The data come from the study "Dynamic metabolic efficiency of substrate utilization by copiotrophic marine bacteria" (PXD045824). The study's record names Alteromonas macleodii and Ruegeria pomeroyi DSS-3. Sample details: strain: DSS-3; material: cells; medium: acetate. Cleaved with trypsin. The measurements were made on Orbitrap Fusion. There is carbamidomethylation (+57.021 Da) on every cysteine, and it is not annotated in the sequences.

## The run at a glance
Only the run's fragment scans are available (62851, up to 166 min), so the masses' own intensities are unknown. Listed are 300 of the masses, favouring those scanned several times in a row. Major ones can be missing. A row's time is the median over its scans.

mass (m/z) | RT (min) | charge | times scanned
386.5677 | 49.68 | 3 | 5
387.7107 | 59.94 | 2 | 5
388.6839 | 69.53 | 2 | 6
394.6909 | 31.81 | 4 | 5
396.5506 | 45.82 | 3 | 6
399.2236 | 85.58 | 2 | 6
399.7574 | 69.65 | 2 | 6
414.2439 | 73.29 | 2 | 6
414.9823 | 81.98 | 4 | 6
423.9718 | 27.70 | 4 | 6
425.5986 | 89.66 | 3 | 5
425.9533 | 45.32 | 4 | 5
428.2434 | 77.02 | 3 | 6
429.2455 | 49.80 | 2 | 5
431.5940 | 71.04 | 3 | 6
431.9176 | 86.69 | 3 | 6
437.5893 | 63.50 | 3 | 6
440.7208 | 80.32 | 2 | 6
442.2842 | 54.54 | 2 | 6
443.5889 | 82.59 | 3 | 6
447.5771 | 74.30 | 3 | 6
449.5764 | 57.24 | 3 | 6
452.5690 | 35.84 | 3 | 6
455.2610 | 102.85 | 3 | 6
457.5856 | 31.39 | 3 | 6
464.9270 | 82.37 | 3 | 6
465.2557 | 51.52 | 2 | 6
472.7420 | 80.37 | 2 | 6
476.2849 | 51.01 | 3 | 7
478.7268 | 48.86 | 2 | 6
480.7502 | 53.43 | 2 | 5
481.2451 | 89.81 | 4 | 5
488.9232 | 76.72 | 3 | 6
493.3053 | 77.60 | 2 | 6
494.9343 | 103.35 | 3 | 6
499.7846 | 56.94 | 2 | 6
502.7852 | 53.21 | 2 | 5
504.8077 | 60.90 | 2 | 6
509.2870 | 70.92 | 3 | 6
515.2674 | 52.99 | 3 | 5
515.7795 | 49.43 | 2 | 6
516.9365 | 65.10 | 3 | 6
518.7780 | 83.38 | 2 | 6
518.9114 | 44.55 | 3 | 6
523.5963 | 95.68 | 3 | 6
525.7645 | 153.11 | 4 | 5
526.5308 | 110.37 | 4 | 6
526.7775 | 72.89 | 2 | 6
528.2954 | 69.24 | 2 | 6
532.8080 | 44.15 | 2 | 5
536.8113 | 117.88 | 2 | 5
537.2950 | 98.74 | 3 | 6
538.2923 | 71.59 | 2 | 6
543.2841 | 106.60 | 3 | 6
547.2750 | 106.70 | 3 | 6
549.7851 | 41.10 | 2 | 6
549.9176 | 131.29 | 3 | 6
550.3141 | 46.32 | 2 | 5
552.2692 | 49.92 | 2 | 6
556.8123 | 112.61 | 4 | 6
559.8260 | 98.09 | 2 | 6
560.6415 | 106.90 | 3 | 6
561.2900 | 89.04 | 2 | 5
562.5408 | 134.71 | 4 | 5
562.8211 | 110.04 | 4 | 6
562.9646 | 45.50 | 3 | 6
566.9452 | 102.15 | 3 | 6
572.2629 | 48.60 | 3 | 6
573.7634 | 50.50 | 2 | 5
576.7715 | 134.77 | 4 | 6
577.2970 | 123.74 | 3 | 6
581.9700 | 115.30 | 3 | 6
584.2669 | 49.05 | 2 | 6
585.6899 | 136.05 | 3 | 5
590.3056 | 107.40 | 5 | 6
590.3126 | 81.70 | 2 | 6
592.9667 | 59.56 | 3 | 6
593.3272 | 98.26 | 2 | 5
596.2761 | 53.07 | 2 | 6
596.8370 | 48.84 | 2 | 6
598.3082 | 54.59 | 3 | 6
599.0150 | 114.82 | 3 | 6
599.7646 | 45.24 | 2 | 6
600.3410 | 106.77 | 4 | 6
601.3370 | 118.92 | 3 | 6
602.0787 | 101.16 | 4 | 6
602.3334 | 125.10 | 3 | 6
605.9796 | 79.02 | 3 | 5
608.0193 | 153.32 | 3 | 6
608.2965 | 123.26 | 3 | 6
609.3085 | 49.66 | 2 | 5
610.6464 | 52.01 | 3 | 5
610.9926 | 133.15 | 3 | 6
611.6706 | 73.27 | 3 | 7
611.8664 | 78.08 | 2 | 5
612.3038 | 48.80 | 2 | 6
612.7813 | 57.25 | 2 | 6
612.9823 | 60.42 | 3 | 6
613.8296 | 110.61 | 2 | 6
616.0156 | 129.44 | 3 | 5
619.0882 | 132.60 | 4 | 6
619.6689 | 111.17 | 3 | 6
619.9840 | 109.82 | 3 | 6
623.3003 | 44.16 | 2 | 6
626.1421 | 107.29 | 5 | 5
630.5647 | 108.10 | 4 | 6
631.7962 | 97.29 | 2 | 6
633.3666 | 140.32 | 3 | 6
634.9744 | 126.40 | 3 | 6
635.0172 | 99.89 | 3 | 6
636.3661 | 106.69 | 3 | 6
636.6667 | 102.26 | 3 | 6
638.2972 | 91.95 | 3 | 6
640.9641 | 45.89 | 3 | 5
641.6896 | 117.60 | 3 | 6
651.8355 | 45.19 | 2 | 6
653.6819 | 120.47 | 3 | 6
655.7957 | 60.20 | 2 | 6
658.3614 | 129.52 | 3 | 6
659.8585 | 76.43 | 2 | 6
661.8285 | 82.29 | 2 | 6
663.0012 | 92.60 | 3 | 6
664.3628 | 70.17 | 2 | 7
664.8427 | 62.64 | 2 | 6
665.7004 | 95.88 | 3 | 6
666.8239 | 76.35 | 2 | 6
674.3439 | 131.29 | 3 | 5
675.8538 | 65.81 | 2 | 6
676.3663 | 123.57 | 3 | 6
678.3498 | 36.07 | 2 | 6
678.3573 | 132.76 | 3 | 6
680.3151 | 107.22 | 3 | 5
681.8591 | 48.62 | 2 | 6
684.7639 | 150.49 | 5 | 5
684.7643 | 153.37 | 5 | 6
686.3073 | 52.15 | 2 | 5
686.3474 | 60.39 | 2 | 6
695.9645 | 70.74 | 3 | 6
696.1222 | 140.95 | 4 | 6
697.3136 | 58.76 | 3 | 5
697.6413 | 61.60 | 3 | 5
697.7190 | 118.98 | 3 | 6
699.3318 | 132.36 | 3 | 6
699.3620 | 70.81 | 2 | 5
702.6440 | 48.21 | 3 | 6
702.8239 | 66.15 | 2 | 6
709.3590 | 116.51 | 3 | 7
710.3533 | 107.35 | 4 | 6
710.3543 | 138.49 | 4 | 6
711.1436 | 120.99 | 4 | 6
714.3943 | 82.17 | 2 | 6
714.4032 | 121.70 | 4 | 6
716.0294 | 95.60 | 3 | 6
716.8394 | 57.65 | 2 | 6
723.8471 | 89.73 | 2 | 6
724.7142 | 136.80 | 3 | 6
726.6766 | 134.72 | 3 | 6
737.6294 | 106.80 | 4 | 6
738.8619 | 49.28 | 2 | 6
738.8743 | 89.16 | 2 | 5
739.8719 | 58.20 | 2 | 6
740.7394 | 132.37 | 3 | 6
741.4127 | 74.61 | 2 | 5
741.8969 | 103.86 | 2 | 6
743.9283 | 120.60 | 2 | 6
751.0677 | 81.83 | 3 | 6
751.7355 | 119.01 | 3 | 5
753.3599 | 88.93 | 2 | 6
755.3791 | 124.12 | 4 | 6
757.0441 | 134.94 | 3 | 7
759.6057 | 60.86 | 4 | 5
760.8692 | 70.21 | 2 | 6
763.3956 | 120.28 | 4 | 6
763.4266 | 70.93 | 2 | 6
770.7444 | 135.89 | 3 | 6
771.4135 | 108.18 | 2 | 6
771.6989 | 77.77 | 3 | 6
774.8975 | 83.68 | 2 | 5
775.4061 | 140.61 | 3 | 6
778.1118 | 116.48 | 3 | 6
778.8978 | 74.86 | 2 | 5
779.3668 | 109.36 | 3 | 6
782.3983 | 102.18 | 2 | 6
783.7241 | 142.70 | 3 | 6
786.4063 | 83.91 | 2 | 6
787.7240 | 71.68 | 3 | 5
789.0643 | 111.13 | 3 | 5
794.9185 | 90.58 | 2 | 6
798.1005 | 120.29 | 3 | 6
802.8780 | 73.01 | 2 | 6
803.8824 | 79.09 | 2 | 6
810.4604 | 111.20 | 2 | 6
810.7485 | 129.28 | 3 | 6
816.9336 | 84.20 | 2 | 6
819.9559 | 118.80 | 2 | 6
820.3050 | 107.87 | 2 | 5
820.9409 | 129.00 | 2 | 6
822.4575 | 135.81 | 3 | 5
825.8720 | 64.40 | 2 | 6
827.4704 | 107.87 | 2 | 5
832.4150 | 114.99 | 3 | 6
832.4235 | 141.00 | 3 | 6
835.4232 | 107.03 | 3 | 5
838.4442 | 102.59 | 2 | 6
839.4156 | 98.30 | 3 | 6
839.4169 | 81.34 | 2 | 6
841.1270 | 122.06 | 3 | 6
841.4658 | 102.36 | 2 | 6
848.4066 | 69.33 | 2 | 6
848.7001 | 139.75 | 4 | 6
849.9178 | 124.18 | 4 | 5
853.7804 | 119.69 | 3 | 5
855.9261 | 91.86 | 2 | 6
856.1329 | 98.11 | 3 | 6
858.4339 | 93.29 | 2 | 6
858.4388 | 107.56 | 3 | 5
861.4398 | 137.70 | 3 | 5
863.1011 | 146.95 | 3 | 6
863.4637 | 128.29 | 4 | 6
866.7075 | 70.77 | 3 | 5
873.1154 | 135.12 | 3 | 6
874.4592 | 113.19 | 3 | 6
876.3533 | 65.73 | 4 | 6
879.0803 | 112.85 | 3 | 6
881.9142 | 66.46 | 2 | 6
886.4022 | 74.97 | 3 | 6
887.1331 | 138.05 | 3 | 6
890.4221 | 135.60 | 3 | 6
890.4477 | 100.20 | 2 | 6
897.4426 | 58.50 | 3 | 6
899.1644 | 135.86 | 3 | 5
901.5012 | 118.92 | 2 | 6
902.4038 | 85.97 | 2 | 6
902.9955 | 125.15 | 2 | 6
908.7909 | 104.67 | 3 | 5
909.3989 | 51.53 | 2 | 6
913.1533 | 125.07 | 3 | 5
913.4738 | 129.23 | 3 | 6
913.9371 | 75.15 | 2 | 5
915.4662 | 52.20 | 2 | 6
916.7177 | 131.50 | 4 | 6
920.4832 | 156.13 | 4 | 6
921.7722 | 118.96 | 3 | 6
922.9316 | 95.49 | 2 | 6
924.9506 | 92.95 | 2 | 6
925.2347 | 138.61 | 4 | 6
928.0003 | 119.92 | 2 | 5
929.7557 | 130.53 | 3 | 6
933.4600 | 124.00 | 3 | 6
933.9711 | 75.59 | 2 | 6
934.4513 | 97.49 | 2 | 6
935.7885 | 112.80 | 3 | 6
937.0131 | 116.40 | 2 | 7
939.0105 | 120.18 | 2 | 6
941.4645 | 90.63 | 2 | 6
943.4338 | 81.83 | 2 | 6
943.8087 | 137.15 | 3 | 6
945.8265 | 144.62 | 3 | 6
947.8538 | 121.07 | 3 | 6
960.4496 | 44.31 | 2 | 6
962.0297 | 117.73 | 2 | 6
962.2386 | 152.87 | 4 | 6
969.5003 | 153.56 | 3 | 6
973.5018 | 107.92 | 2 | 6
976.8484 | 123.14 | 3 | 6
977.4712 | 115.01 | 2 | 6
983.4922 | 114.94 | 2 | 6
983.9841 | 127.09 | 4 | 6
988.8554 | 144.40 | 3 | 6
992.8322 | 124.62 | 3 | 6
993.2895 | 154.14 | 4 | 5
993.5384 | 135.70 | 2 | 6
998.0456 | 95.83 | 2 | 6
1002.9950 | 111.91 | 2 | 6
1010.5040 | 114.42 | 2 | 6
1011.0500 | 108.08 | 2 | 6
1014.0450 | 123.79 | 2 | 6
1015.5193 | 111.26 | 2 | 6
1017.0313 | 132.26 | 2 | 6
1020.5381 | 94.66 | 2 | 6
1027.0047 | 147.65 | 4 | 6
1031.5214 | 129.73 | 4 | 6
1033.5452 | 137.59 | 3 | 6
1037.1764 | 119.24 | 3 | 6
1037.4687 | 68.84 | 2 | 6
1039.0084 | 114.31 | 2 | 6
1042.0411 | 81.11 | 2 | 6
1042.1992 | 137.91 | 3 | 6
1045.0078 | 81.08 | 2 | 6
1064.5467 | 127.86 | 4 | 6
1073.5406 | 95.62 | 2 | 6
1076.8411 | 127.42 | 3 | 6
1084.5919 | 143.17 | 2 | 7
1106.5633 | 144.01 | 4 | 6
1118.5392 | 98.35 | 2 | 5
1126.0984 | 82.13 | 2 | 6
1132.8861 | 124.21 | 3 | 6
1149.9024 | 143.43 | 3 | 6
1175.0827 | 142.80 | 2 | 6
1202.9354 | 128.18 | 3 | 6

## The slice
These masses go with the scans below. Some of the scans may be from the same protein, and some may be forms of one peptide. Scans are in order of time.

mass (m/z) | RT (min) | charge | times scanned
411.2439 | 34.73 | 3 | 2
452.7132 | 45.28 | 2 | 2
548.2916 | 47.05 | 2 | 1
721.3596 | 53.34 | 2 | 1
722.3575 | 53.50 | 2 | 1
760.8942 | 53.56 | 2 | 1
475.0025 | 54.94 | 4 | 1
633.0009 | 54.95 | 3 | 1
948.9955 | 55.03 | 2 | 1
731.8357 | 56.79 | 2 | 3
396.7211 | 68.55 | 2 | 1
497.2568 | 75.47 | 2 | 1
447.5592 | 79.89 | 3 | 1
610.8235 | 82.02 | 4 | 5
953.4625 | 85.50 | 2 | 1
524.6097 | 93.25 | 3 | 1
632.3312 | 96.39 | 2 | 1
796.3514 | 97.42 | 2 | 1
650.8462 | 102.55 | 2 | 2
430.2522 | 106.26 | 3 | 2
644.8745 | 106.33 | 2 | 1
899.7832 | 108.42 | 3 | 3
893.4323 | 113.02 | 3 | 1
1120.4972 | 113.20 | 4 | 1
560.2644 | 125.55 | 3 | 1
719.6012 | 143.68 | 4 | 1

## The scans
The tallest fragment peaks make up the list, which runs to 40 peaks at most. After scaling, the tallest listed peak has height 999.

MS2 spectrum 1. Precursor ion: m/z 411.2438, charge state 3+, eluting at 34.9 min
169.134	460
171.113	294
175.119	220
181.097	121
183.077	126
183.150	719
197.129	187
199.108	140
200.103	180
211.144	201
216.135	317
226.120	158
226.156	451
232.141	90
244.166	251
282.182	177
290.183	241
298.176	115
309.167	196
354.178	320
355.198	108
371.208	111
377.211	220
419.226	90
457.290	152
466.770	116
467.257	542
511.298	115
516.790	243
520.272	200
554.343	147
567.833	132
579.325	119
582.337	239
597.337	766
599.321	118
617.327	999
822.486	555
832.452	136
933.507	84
What each peak is:
y5	597.337
a2	183.150
y7	822.486
y8-17^2+	467.257
y2-18	226.156
internal PQQ	354.178
y2	244.166
b2	211.144
b3	282.182
y10^2+	567.833
internal PKPQQ	579.325
y9^2+	511.298
y3-17	355.198
Plausible peptides: {"PIAQPKPQQPK": "strong"}

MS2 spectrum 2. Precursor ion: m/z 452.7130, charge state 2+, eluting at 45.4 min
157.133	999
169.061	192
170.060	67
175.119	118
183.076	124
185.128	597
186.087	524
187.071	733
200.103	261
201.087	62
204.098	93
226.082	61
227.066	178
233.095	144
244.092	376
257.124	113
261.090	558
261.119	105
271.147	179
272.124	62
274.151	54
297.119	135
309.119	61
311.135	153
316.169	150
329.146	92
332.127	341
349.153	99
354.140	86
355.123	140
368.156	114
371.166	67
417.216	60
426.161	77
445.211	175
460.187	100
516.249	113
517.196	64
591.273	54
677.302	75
What each peak is:
a2	157.133
y2-17	187.071
b2	185.128
internal ME	261.090
y2-18	186.087
y3-17	244.092
internal MEA	332.127
internal AQ	200.103
b4	445.211
internal EAQ-18	311.135
b3	316.169
internal ME-28	233.095
internal EA-18	183.076
b5	516.249
internal AQG	257.124
y3	261.119
internal MEAQ	460.187
y2	204.098
internal EAQ	329.146
y4-18	371.166
internal EA	201.087
a4	417.216
Plausible peptides: {"ALMEAQGQG": "very strong"}
Source protein: DNA-directed RNA polymerase subunit omega (rpoZ, Q5LNK0)

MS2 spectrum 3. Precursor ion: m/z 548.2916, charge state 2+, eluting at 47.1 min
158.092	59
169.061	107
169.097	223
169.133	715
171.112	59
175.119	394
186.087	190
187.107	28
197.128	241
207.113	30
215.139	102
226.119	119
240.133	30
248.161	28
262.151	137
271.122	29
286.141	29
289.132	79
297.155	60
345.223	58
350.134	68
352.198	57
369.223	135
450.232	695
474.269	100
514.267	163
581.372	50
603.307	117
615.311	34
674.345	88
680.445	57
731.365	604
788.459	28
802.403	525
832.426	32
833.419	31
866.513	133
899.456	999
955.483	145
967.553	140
What each peak is:
y9	899.456
a2	169.133
y9^2+	450.232
y7	731.365
y8	802.403
y1	175.119
b2	197.128
internal PA	169.097
internal PAG	226.119
y5	603.307
y4	474.269
y6	674.345
internal PAGA	297.155
y1-17	158.092
internal VA	171.112
y3	345.223
b9-18	832.426
Plausible peptides: {"PVPAGAEEVAR": "very strong"}
Source protein: Oligopeptide/dipeptide uptake family ABC transporter, ATP-binding protein (yejF, Q5LMM9)

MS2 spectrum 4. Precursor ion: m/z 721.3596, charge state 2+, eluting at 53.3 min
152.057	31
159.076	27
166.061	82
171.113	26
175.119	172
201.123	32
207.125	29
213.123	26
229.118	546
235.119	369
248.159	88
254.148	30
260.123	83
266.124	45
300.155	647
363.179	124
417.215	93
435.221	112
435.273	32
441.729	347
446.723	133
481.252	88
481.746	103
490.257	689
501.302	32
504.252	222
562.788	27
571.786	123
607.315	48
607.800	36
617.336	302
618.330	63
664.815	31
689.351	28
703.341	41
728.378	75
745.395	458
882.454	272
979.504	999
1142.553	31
What each peak is:
y9	979.504
y9^2+	490.257
b3	300.155
b2	229.118
y7	745.395
internal PH	235.119
y8^2+	441.729
y6	617.336
y8	882.454
y5	504.252
y1	175.119
internal PHQ	363.179
y10^2+	571.786
y9-17^2+	481.746
y4	417.215
y9-18^2+	481.252
internal HQ	266.124
a2	201.123
y12^2+	664.815
internal PH-28	207.125
y10-18^2+	562.788
Plausible peptides: {"LDAYPHQLSGGQR": "very strong"}
Source protein: Oligopeptide/dipeptide uptake family ABC transporter, ATP-binding protein (yejF, Q5LMM9)

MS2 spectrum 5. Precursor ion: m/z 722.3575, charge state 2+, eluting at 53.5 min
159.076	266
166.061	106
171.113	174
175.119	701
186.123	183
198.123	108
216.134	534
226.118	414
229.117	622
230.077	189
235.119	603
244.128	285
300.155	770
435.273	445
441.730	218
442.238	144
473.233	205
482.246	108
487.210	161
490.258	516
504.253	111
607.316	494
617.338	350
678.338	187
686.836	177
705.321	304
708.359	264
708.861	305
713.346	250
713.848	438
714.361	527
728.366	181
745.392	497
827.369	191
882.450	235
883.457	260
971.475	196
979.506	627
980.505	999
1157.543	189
What each peak is:
y9 isotope	980.505
b3	300.155
y1	175.119
y9	979.506
b2	229.117
y9^2+	490.258
y7	745.392
y11^2+	607.316
y6	617.338
y8 isotope	883.457
y8	882.450
y8^2+	441.730
y7-17	728.366
y5	504.253
Plausible peptides: {"LDAYPHQLSGGQR at M+2": "strong"}
Source protein: Oligopeptide/dipeptide uptake family ABC transporter, ATP-binding protein (yejF, Q5LMM9)

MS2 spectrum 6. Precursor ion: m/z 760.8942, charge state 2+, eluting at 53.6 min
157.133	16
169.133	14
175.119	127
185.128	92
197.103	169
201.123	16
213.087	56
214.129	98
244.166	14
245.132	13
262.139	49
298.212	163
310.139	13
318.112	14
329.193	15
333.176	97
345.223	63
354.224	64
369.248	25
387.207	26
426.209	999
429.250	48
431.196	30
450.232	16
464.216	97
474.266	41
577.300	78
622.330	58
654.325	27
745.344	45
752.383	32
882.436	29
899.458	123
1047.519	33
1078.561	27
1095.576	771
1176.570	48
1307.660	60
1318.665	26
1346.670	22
Compared with scan 3, the neutral mass is about 425.21 Da heavier. Recurring here: that scan's y1, y3, y4, y9 and y9^2+. Moved by the same mass: that scan's b2 to 622.330 (b6 here).
What each peak is:
b4	426.209
y11	1095.576
b2-17	197.103
y1	175.119
y9	899.458
b2	214.129
internal PDPVPA	577.300
y3	345.223
y13	1307.660
b6	622.330
internal PD	213.087
b12	1176.570
y4	474.266
b11	1047.519
parent-17^2+	752.383
y9-17	882.436
y13^2+	654.325
a14	1318.665
b14	1346.670
y9^2+	450.232
internal PDP	310.139
Plausible peptides: {"GRPDPVPAGAEEVAR": "strong"}
Source protein: Oligopeptide/dipeptide uptake family ABC transporter, ATP-binding protein (yejF, Q5LMM9)

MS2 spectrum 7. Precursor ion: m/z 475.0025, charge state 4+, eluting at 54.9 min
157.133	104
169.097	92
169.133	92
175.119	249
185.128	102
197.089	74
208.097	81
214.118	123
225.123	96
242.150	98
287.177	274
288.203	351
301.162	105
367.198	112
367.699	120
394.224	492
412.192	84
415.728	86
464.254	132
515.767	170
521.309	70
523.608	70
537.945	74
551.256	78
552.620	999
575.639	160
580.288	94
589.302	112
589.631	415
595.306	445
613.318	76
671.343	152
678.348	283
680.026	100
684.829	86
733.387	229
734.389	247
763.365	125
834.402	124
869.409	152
What each peak is:
y15^3+	552.620
y6^2+	394.224
y16^3+	595.306
y2	288.203
y12^2+	678.348
y4^2+	287.177
y1	175.119
y9^2+	515.767
y5-17	671.343
internal SGR	301.162
b2	242.150
b2-17	225.123
y10^2+	580.288
y14^3+	523.608
Plausible peptides: {"LQSGRPVEGADVDRELR": "very strong"}
Source protein: PhoH-like protein (SPOA0006, Q5LLK3)

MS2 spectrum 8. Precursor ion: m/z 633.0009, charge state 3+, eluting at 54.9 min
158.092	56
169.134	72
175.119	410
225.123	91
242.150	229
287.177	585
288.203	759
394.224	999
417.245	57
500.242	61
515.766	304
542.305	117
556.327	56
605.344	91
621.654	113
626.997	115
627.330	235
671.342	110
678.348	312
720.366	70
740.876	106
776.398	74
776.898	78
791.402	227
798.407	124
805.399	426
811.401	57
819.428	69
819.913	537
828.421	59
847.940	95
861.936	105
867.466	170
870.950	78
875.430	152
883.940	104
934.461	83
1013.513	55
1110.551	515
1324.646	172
Same neutral mass as scan 7, at another charge and at about the same time. Shared peaks include scan 7's b2, y1, y2, y4^2+, y6^2+, y9^2+ and y12^2+.
What each peak is:
y6^2+	394.224
y2	288.203
y4^2+	287.177
y15-17^2+	819.913
b11	1110.551
b15^2+	805.399
y1	175.119
y12^2+	678.348
y9^2+	515.766
parent-17^3+	627.330
b2	242.150
b13	1324.646
b8	867.466
b5	542.305
parent-18^3+	626.997
y5-17	671.342
b14^2+	740.876
b16^2+	861.936
y16-17^2+	883.940
b2-17	225.123
y14-17^2+ isotope	776.898
y14-17^2+	776.398
y15-18^2+	819.428
internal VDRE	500.242
y15^2+	828.421
y3	417.245
y1-17	158.092
Plausible peptides: {"LQSGRPVEGADVDRELR": "very strong"}
Source protein: PhoH-like protein (SPOA0006, Q5LLK3)

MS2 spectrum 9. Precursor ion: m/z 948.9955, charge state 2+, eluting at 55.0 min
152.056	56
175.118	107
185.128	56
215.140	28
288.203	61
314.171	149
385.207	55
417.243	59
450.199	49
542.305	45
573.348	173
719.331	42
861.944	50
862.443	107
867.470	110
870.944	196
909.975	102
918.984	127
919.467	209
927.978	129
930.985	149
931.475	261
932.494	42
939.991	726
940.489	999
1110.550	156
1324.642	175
The same neutral mass as scan 8, at another charge and at about the same time. Recurring here: scan 8's b5, b8, b11, b13, b16^2+, y1, y2 and y3.
What each peak is:
parent-17^2+	940.489
parent-18^2+	939.991
b13	1324.642
y4	573.348
b11	1110.550
b8	867.470
y1	175.118
y2	288.203
y3	417.243
b16^2+	861.944
b5	542.305
Plausible peptides: {"LQSGRPVEGADVDRELR": "strong"}
Source protein: PhoH-like protein (SPOA0006, Q5LLK3)

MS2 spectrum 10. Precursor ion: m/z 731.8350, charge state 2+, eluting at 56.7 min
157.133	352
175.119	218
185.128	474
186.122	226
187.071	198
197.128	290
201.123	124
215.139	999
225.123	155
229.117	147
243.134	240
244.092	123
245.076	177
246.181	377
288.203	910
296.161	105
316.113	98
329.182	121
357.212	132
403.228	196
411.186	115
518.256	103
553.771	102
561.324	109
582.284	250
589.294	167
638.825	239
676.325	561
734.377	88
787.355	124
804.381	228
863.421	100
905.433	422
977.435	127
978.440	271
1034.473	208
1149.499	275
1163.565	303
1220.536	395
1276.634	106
What each peak is:
a2	215.139
y2	288.203
y6	676.325
internal IA	185.128
y8	905.433
y11	1220.536
internal IA-28	157.133
y10	1149.499
b2	243.134
y7	804.381
y1	175.119
y9	1034.473
internal AD	187.071
y3	403.228
internal DE	245.076
y5	589.294
b2-18	225.123
internal DL	229.117
internal DL-28	201.123
b4-18	411.186
b3-18	296.161
y4	518.256
internal ADE	316.113
Plausible peptides: {"EIADETQSADDLR": "very strong"}
Source protein: DNA-directed RNA polymerase subunit omega (rpoZ, Q5LNK0)

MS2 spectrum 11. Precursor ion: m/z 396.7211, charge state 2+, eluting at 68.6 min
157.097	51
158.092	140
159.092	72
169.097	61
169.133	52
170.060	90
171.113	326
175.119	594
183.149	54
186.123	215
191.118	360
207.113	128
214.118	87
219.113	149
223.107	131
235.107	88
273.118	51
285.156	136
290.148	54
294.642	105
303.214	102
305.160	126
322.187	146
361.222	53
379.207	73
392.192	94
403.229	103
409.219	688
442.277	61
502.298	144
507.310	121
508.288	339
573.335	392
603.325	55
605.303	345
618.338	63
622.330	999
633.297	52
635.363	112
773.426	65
What each peak is:
y5	622.330
y3	409.219
y1	175.119
y5-17	605.303
y4	508.288
b2	171.113
internal NV-28	186.123
y2	322.187
y1-17	158.092
b3	285.156
internal SF-28	207.113
y2-17	305.160
y3-17	392.192
internal SF	235.107
internal NV	214.118
Plausible peptides: {"GLNVSFR": "very strong"}
Source protein: Oligopeptide/dipeptide uptake family ABC transporter, ATP-binding protein (yejF, Q5LMM9)
Another precursor seems to contribute: AFAVLDR (2+, m/z 396.22): b2 219.113, b3 290.148, y3 403.229, b5 502.298, y5 573.335

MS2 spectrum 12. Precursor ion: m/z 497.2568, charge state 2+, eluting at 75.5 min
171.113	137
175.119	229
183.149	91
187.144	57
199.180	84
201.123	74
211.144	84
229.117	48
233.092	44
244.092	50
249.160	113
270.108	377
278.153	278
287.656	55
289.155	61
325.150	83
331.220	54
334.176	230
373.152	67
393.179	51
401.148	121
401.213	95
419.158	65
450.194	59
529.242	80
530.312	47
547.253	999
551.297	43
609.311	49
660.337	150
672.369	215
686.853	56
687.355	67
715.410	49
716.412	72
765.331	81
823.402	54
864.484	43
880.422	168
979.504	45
What each peak is:
y5	547.253
internal PGD	270.108
y2	278.153
b3	334.176
y8	880.422
y6	660.337
b2	171.113
internal PGDM	401.148
internal LP-28	183.149
internal LP	211.144
y5-18	529.242
y7	823.402
y3	393.179
Plausible peptides: {"LGYLPGDMK": "very strong"}
Source protein: PhoH-like protein (SPOA0006, Q5LLK3)

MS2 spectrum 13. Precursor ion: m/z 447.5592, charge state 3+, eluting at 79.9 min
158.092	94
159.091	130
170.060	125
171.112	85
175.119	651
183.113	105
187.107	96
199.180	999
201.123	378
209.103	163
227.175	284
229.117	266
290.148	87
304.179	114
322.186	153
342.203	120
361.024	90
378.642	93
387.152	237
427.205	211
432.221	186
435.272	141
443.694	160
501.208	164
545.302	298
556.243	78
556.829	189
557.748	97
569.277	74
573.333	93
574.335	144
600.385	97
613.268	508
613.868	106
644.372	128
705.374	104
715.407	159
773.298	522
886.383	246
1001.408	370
What each peak is:
a2	199.180
y1	175.119
y6	773.298
y5	613.268
internal ID-28	201.123
y8	1001.408
b2	227.175
internal ID	229.117
y7	886.383
y6^2+	387.152
y3	427.205
y8^2+	501.208
y7^2+	443.694
internal LID	342.203
y9^2+	557.748
y1-17	158.092
y6-17^2+	378.642
y2	290.148
y4	556.243
Plausible peptides: {"LLIDLCGEHDR": "very strong"}
Source protein: PhoH-like protein (SPOA0006, Q5LLK3)
Another precursor seems to contribute: LTNPTVAVLQER (3+, m/z 447.59): y3 432.221, y4 545.302, y5 644.372, y6 715.407

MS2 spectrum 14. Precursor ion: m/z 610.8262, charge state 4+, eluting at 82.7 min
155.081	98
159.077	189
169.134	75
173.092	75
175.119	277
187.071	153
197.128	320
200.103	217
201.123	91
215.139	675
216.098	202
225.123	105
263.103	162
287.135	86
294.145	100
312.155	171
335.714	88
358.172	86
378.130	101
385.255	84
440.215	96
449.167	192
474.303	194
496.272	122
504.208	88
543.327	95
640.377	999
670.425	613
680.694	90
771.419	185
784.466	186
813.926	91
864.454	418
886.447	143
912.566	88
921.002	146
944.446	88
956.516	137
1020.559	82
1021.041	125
What each peak is:
a2	215.139
y6	670.425
y15^2+	864.454
internal PV	197.128
y1	175.119
internal AGA	200.103
internal SAG	216.098
y4	474.303
internal SA	159.077
y7	784.466
b3-18	312.155
y16^2+	921.002
y17^2+	956.516
b2-18	225.123
b5-18	440.215
y14^2+	813.926
internal IS	201.123
y19^3+	680.694
y6^2+	335.714
y8	912.566
internal SAGA	287.135
internal NDK	358.172
y19^2+	1020.559
internal PV-28	169.134
Plausible peptides: {"EISAGAAITVDRDNDKNPVVSLR": "strong"}
Source protein: DNA-directed RNA polymerase subunit omega (rpoZ, Q5LNK0)
Another precursor seems to contribute: ADFDMPGTPIR (2+, m/z 610.29): b2 187.071, y3 385.255, b4 449.167, y5 543.327, y6 640.377, y7 771.419, y8 886.447

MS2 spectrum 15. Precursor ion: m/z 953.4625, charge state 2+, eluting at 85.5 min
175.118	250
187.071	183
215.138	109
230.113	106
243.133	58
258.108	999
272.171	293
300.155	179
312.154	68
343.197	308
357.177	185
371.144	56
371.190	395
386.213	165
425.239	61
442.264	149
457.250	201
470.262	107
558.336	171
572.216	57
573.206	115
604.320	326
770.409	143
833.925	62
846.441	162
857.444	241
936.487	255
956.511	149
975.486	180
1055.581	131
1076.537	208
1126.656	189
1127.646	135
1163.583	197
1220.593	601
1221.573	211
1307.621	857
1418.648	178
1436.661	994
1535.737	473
What each peak is:
b3	258.108
y13	1436.661
y12	1307.621
y11	1220.593
y14	1535.737
b4	371.190
y5	604.320
a4	343.197
y2	272.171
y1	175.118
y9	1076.537
y4	457.250
internal GE	187.071
y8	975.486
internal GEI	300.155
y13-18	1418.648
y3	386.213
y7	846.441
a5	442.264
internal EI-28	215.138
b5	470.262
a3	230.113
internal EI	243.133
Plausible peptides: {"AGEIVESGSTEEIFANPR": "very strong"}
Source protein: Oligopeptide/dipeptide uptake family ABC transporter, ATP-binding protein (yejF, Q5LMM9)

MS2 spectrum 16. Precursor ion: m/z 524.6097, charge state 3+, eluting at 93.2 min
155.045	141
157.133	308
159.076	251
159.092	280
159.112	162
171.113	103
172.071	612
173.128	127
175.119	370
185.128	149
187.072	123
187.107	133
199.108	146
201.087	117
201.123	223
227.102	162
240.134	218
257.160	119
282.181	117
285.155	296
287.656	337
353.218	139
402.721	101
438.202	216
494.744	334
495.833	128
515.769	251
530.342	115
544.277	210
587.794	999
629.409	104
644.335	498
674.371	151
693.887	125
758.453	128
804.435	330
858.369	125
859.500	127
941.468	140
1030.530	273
What each peak is:
y11^2+	587.794
b2	172.071
y12^2+	644.335
y1	175.119
y5^2+	287.656
y9^2+	494.744
b3	285.155
internal GE-28	159.076
internal LS	201.123
y8^2+	438.202
y10^2+	544.277
internal SV-28	159.112
b2-17	155.045
internal SV	187.107
internal LS-28	173.128
y8-17	858.369
internal GE	187.072
a3	257.160
internal LG	171.113
Plausible peptides: {"GNLLSVLGEDGARDR": "very strong"}
Source protein: PhoH-like protein (SPOA0006, Q5LLK3)

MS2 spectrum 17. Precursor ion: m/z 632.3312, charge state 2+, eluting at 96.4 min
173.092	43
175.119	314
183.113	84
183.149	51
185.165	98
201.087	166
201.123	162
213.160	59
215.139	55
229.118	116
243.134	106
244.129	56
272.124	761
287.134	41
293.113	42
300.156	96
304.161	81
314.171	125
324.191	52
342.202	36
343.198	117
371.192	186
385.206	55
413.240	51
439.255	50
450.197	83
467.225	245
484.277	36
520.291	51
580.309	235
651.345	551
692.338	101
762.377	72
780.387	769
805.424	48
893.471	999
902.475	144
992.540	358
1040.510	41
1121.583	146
What each peak is:
y7	893.471
y6	780.387
b3	272.124
y5	651.345
y8	992.540
y1	175.119
y3	467.225
y4	580.309
b4	371.192
internal AE	201.087
internal EV-28	201.123
y9	1121.583
internal LEA	314.171
a4	343.198
internal EV	229.118
internal LE	243.134
internal VL-28	185.165
internal AEV	300.156
y3-17	450.197
y2	304.161
y6-18	762.377
internal VL	213.160
a3	244.129
internal LE-28	215.139
internal EVL-18	324.191
internal AEVL	413.240
internal AE-28	173.092
internal YE	293.113
y2-17	287.134
b5	484.277
internal EVL	342.202
Plausible peptides: {"AAEVLEALYER": "very strong"}
Source protein: PhoH-like protein (SPOA0006, Q5LLK3)
Another precursor seems to contribute: MNDPIGDMLTR (2+, m/z 631.80): y4 520.291, y6 692.338, y7 805.424, y8 902.475

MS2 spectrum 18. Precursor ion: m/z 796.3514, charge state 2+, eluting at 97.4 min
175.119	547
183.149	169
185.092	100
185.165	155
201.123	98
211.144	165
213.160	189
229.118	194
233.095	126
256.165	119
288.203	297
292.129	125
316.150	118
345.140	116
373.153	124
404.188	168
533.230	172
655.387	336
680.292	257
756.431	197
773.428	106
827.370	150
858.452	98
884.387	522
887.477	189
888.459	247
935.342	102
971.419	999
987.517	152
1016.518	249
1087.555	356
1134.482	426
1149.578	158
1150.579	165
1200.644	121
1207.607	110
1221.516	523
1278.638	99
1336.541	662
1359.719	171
What each peak is:
y8	971.419
y11	1336.541
y1	175.119
y10	1221.516
y7	884.387
y9	1134.482
y5	680.292
internal ID	229.118
y4	533.230
y3	404.188
y6	827.370
internal SGF	292.129
b3	256.165
internal IDS	316.150
internal ID-28	201.123
Plausible peptides: {"AAIDSYSGFFENDR": "very strong"}
Source protein: Nicotinamidase (pncA, Q5LWN6)
Another precursor seems to contribute: SAMTLAEMTPALQAR (2+, m/z 795.90): y6 655.387, y7 756.431, y8 887.477, y9 1016.518, y10 1087.555, y11 1200.644

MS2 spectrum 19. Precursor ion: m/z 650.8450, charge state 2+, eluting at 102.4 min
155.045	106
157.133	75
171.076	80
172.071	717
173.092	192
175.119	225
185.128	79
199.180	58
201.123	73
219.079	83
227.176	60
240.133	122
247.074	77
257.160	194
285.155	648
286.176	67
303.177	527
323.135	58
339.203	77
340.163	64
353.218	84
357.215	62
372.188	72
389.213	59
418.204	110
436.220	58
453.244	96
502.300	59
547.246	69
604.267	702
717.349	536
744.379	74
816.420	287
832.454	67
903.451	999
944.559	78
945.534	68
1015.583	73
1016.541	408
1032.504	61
Compared with scan 16, this peptide measures about 271.13 Da lighter. The peaks in common include scan 16's b2, b3 and y1.
What each peak is:
y9	903.451
b2	172.071
y6	604.267
b3	285.155
y7	717.349
y3	303.177
y10	1016.541
y8	816.420
y1	175.119
a3	257.160
y4	418.204
b2-17	155.045
internal LS	201.123
y5	547.246
internal LL	227.176
internal LL-28	199.180
Plausible peptides: {"GNLLSVLGEDGAR": "very strong"}
Source protein: PhoH-like protein (SPOA0006, Q5LLK3)
Another precursor seems to contribute: TAIALDTILNQK (2+, m/z 650.88): b2 173.092, b3 286.176, b4 357.215, y3 389.213, y4 502.300, y9 1015.583

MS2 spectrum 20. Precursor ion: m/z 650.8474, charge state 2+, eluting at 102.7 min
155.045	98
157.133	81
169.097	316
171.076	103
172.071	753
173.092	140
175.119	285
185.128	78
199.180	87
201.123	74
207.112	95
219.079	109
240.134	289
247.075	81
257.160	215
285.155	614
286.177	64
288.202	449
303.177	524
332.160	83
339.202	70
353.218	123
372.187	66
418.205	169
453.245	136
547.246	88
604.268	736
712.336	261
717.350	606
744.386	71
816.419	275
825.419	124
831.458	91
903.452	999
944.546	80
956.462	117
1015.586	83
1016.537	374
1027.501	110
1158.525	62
The same precursor as scan 19 and at about the same time. Shared peaks include scan 19's y3, y4, y5, y6, y7, y8, y9 and y10.
What each peak is:
y9	903.452
b2	172.071
y6	604.268
b3	285.155
y7	717.350
y3	303.177
y10	1016.537
y1	175.119
y8	816.419
a3	257.160
y4	418.205
b2-17	155.045
y5	547.246
internal LS	201.123
Plausible peptides: {"GNLLSVLGEDGAR": "very strong"}
Source protein: PhoH-like protein (SPOA0006, Q5LLK3)
Another precursor seems to contribute: APAYFGGGAMAMIGHDDLR (3+, m/z 650.64): b2 169.097, b3 240.134, y2 288.202, y6 712.336, y7 825.419, y8 956.462, y9 1027.501

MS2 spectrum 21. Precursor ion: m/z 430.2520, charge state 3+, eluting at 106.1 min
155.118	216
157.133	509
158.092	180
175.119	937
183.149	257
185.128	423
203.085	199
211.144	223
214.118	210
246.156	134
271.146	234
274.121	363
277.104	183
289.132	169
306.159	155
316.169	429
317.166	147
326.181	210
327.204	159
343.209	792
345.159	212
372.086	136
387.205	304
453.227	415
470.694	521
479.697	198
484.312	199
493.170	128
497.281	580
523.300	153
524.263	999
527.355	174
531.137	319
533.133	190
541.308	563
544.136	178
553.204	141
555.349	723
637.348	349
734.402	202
What each peak is:
y4	524.263
y1	175.119
b5	555.349
y3	453.227
y5	637.348
y6	734.402
b4	484.312
y1-17	158.092
a5	527.355
y2-17	289.132
y2	306.159
Plausible peptides: {"KIEIAPLAFMR": "very strong"}
Source protein: PhoH-like protein (SPOA0006, Q5LLK3)

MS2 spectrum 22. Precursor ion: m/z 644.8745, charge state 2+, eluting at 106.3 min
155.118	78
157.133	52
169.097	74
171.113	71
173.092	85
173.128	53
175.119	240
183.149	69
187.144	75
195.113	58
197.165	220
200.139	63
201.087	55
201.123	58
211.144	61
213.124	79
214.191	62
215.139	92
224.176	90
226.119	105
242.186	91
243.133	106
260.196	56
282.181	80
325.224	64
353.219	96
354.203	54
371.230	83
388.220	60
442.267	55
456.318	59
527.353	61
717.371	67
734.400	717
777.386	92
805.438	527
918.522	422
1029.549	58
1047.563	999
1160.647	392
What each peak is:
y9	1047.563
y6	734.400
y7	805.438
y8	918.522
y10	1160.647
y1	175.119
internal IE	243.133
b3-18	353.219
internal IE-28	215.139
b2	242.186
b2-18	224.176
b3	371.230
internal IAP	282.181
internal AP	169.097
internal PL-28	183.149
y6-17	717.371
a2	214.191
internal PL	211.144
y9-18	1029.549
b3-17	354.203
Plausible peptides: {"KIEIAPLAFMR": "very strong"}
Source protein: PhoH-like protein (SPOA0006, Q5LLK3)

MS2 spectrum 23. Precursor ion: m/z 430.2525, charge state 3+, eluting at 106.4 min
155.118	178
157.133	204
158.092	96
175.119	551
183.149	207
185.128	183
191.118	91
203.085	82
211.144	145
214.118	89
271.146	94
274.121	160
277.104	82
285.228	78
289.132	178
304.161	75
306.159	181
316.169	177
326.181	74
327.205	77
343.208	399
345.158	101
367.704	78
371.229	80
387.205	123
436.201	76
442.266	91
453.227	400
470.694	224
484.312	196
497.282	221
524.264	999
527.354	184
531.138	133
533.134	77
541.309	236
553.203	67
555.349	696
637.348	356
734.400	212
The same neutral mass as scan 22, at another charge and at about the same time. Shared peaks include that scan's b3, y1 and y6.
What each peak is:
y4	524.264
b5	555.349
y1	175.119
y3	453.227
y5	637.348
y6	734.400
internal PL-28	183.149
internal IA-28	157.133
b4	484.312
a5	527.354
internal IA	185.128
y2	306.159
y2-17	289.132
internal PL	211.144
y1-17	158.092
b3	371.229
y6^2+	367.704
y3-17	436.201
Plausible peptides: {"KIEIAPLAFMR": "very strong"}
Source protein: PhoH-like protein (SPOA0006, Q5LLK3)

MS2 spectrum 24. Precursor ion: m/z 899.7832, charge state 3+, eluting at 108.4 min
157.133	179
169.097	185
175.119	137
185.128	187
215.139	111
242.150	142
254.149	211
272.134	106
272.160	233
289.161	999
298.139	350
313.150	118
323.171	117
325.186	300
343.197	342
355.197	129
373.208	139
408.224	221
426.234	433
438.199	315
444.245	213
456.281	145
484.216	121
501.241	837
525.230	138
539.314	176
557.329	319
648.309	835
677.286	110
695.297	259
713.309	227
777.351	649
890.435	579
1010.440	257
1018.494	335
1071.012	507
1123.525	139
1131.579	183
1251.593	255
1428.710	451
What each peak is:
y2	289.161
y4	501.241
y5	648.309
y6	777.351
y7	890.435
y19^2+	1071.012
y12	1428.710
internal PAE	298.139
b4	343.197
y8	1018.494
b6	557.329
internal PPQD	438.199
b4-18	325.186
b3	272.160
b3-18	254.149
b2	185.128
internal PA	169.097
y9	1131.579
a2	157.133
b6-18	539.314
b5	456.281
internal LQ	242.150
internal SALT	373.208
internal PPQDS	525.230
y1	175.119
y4-17	484.216
internal PPQ	323.171
internal LT	215.139
y2-17	272.134
Plausible peptides: {"AISALTPPQDSSTPAELQLEFPDNR": "very strong"}
Source protein: PhoH-like protein (SPOA0006, Q5LLK3)

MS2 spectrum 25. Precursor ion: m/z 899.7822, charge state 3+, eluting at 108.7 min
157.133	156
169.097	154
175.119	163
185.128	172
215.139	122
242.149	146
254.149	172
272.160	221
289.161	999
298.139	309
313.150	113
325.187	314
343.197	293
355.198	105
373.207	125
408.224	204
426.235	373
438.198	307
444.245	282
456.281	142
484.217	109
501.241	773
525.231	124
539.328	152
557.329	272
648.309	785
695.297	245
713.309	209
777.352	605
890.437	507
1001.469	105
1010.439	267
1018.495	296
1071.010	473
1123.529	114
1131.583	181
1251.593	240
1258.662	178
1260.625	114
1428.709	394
The same precursor as scan 24 and at about the same time. Shared peaks include scan 24's y4, y5, y6, y7, y8, y9, y12 and y19^2+.
What each peak is:
y2	289.161
y5	648.309
y4	501.241
y6	777.352
y7	890.437
y19^2+	1071.010
y12	1428.709
b4-18	325.187
internal PAE	298.139
internal PPQD	438.198
y8	1018.495
b4	343.197
b6	557.329
b3	272.160
y9	1131.583
b2	185.128
b3-18	254.149
y1	175.119
a2	157.133
internal PA	169.097
internal LQ	242.149
b5	456.281
internal SALT	373.207
internal PPQDS	525.231
internal LT	215.139
y10	1260.625
y4-17	484.217
y8-17	1001.469
Plausible peptides: {"AISALTPPQDSSTPAELQLEFPDNR": "very strong"}
Source protein: PhoH-like protein (SPOA0006, Q5LLK3)

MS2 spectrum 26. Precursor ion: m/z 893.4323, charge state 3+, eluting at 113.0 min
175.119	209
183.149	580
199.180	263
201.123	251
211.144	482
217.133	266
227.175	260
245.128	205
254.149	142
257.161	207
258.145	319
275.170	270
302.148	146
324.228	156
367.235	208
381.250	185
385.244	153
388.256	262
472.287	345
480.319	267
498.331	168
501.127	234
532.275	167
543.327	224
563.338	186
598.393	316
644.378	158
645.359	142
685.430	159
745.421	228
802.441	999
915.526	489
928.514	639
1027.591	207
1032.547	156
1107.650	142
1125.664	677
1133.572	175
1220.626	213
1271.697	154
What each peak is: nothing assigned
Plausible peptides: no reliable match

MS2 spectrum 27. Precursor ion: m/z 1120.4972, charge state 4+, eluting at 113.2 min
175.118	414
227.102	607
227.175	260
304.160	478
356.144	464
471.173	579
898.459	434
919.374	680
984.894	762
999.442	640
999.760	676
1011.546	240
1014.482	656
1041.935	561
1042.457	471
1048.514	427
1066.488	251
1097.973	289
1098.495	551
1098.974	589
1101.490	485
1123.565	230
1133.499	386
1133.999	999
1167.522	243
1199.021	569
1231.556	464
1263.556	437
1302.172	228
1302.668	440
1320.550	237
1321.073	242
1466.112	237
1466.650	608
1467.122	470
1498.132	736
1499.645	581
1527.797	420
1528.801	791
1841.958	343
What each peak is:
y20^2+ isotope	1133.999
y17^2+	984.894
y26^2+	1498.132
y16^2+	919.374
internal DEPE	471.173
y21^2+	1199.021
y2	304.160
internal EPE	356.144
b8	898.459
y1	175.118
y20^2+	1133.499
y19^2+	1097.973
b2	227.175
b9	1011.546
y23^2+	1320.550
b10-17	1123.565
Plausible peptides: {"LIEANQTQIEVDEPEEDQMALLMGAESDRPVEDDM[Oxidation]SEER at M+1": "strong"}
Source protein: DNA-directed RNA polymerase subunit omega (rpoZ, Q5LNK0)

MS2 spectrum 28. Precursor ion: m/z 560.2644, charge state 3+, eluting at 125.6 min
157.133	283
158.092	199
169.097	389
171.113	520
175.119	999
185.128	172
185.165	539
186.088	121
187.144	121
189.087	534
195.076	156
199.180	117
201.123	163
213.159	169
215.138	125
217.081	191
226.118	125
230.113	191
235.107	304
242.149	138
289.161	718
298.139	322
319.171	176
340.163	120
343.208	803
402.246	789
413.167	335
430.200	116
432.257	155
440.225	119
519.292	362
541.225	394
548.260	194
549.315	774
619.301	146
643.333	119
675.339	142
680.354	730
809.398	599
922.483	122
What each peak is:
y1	175.119
y4	402.246
y5	549.315
y6	680.354
y3	289.161
y7	809.398
a2	189.087
internal LG	171.113
internal PAEDQ	541.225
internal PA	169.097
internal PAED	413.167
internal PAE	298.139
y1-17	158.092
b2	217.081
internal QL	242.149
y8	922.483
Plausible peptides: {"DTPAEDQLEMFLGGR": "very strong"}
Source protein: PhoH-like protein (SPOA0006, Q5LLK3)

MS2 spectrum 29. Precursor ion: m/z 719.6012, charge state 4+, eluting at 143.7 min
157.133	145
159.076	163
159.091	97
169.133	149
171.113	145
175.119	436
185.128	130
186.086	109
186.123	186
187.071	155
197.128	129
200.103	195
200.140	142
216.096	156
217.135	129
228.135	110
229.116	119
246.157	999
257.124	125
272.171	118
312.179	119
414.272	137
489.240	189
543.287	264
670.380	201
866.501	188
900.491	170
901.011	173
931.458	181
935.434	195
What each peak is: nothing assigned
Plausible peptides: no peptide assigned

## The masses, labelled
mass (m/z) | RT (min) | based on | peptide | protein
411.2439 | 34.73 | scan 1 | PIAQPKPQQPK | -
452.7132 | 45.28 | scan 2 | ALMEAQGQG | rpoZ
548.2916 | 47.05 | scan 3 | PVPAGAEEVAR | yejF
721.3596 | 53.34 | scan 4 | LDAYPHQLSGGQR | yejF
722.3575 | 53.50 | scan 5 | LDAYPHQLSGGQR at M+2 | yejF
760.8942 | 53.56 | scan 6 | GRPDPVPAGAEEVAR | yejF
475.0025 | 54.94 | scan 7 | LQSGRPVEGADVDRELR | PhoH-like protein (Q5LLK3)
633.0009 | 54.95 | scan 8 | LQSGRPVEGADVDRELR | PhoH-like protein (Q5LLK3)
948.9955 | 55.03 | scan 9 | LQSGRPVEGADVDRELR | PhoH-like protein (Q5LLK3)
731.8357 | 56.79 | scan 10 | EIADETQSADDLR | rpoZ
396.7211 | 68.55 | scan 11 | GLNVSFR | yejF
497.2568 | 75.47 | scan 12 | LGYLPGDMK | PhoH-like protein (Q5LLK3)
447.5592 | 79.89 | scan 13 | LLIDLCGEHDR | PhoH-like protein (Q5LLK3)
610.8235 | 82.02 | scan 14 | EISAGAAITVDRDNDKNPVVSLR | rpoZ
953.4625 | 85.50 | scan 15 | AGEIVESGSTEEIFANPR | yejF
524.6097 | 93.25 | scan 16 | GNLLSVLGEDGARDR | PhoH-like protein (Q5LLK3)
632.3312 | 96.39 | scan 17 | AAEVLEALYER | PhoH-like protein (Q5LLK3)
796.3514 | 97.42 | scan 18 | AAIDSYSGFFENDR | pncA
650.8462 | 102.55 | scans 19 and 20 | GNLLSVLGEDGAR | PhoH-like protein (Q5LLK3)
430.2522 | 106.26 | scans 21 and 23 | KIEIAPLAFMR | PhoH-like protein (Q5LLK3)
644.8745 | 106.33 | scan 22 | KIEIAPLAFMR | PhoH-like protein (Q5LLK3)
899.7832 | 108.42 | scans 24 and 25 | AISALTPPQDSSTPAELQLEFPDNR | PhoH-like protein (Q5LLK3)
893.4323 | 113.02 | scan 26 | unlabelled | -
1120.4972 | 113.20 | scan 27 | LIEANQTQIEVDEPEEDQMALLMGAESDRPVEDDM[Oxidation]SEER at M+1 | rpoZ
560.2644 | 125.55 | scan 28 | DTPAEDQLEMFLGGR | PhoH-like protein (Q5LLK3)
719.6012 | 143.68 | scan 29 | unlabelled | -

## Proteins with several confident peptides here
- Scans 2, 10, 14 and 27: 4 peptides of DNA-directed RNA polymerase subunit omega (rpoZ, Q5LNK0). These scans cover residues 29-64, 67-105 and 109-117 of its 117 residues.
- Scans 3, 4, 5, 6, 11 and 15: 5 peptides of Oligopeptide/dipeptide uptake family ABC transporter, ATP-binding protein (yejF, Q5LMM9). These scans cover residues 9-15, 147-159, 229-246 and 260-274 of its 526 residues.
- Scans 7, 8, 9, 12, 13, 16, 17, 19, 20, 21, 22, 23, 24, 25 and 28: 9 peptides of PhoH-like protein (SPOA0006, Q5LLK3). These scans cover residues 2-37, 54-96, 105-119, 192-200 and 231-241 of its 336 residues.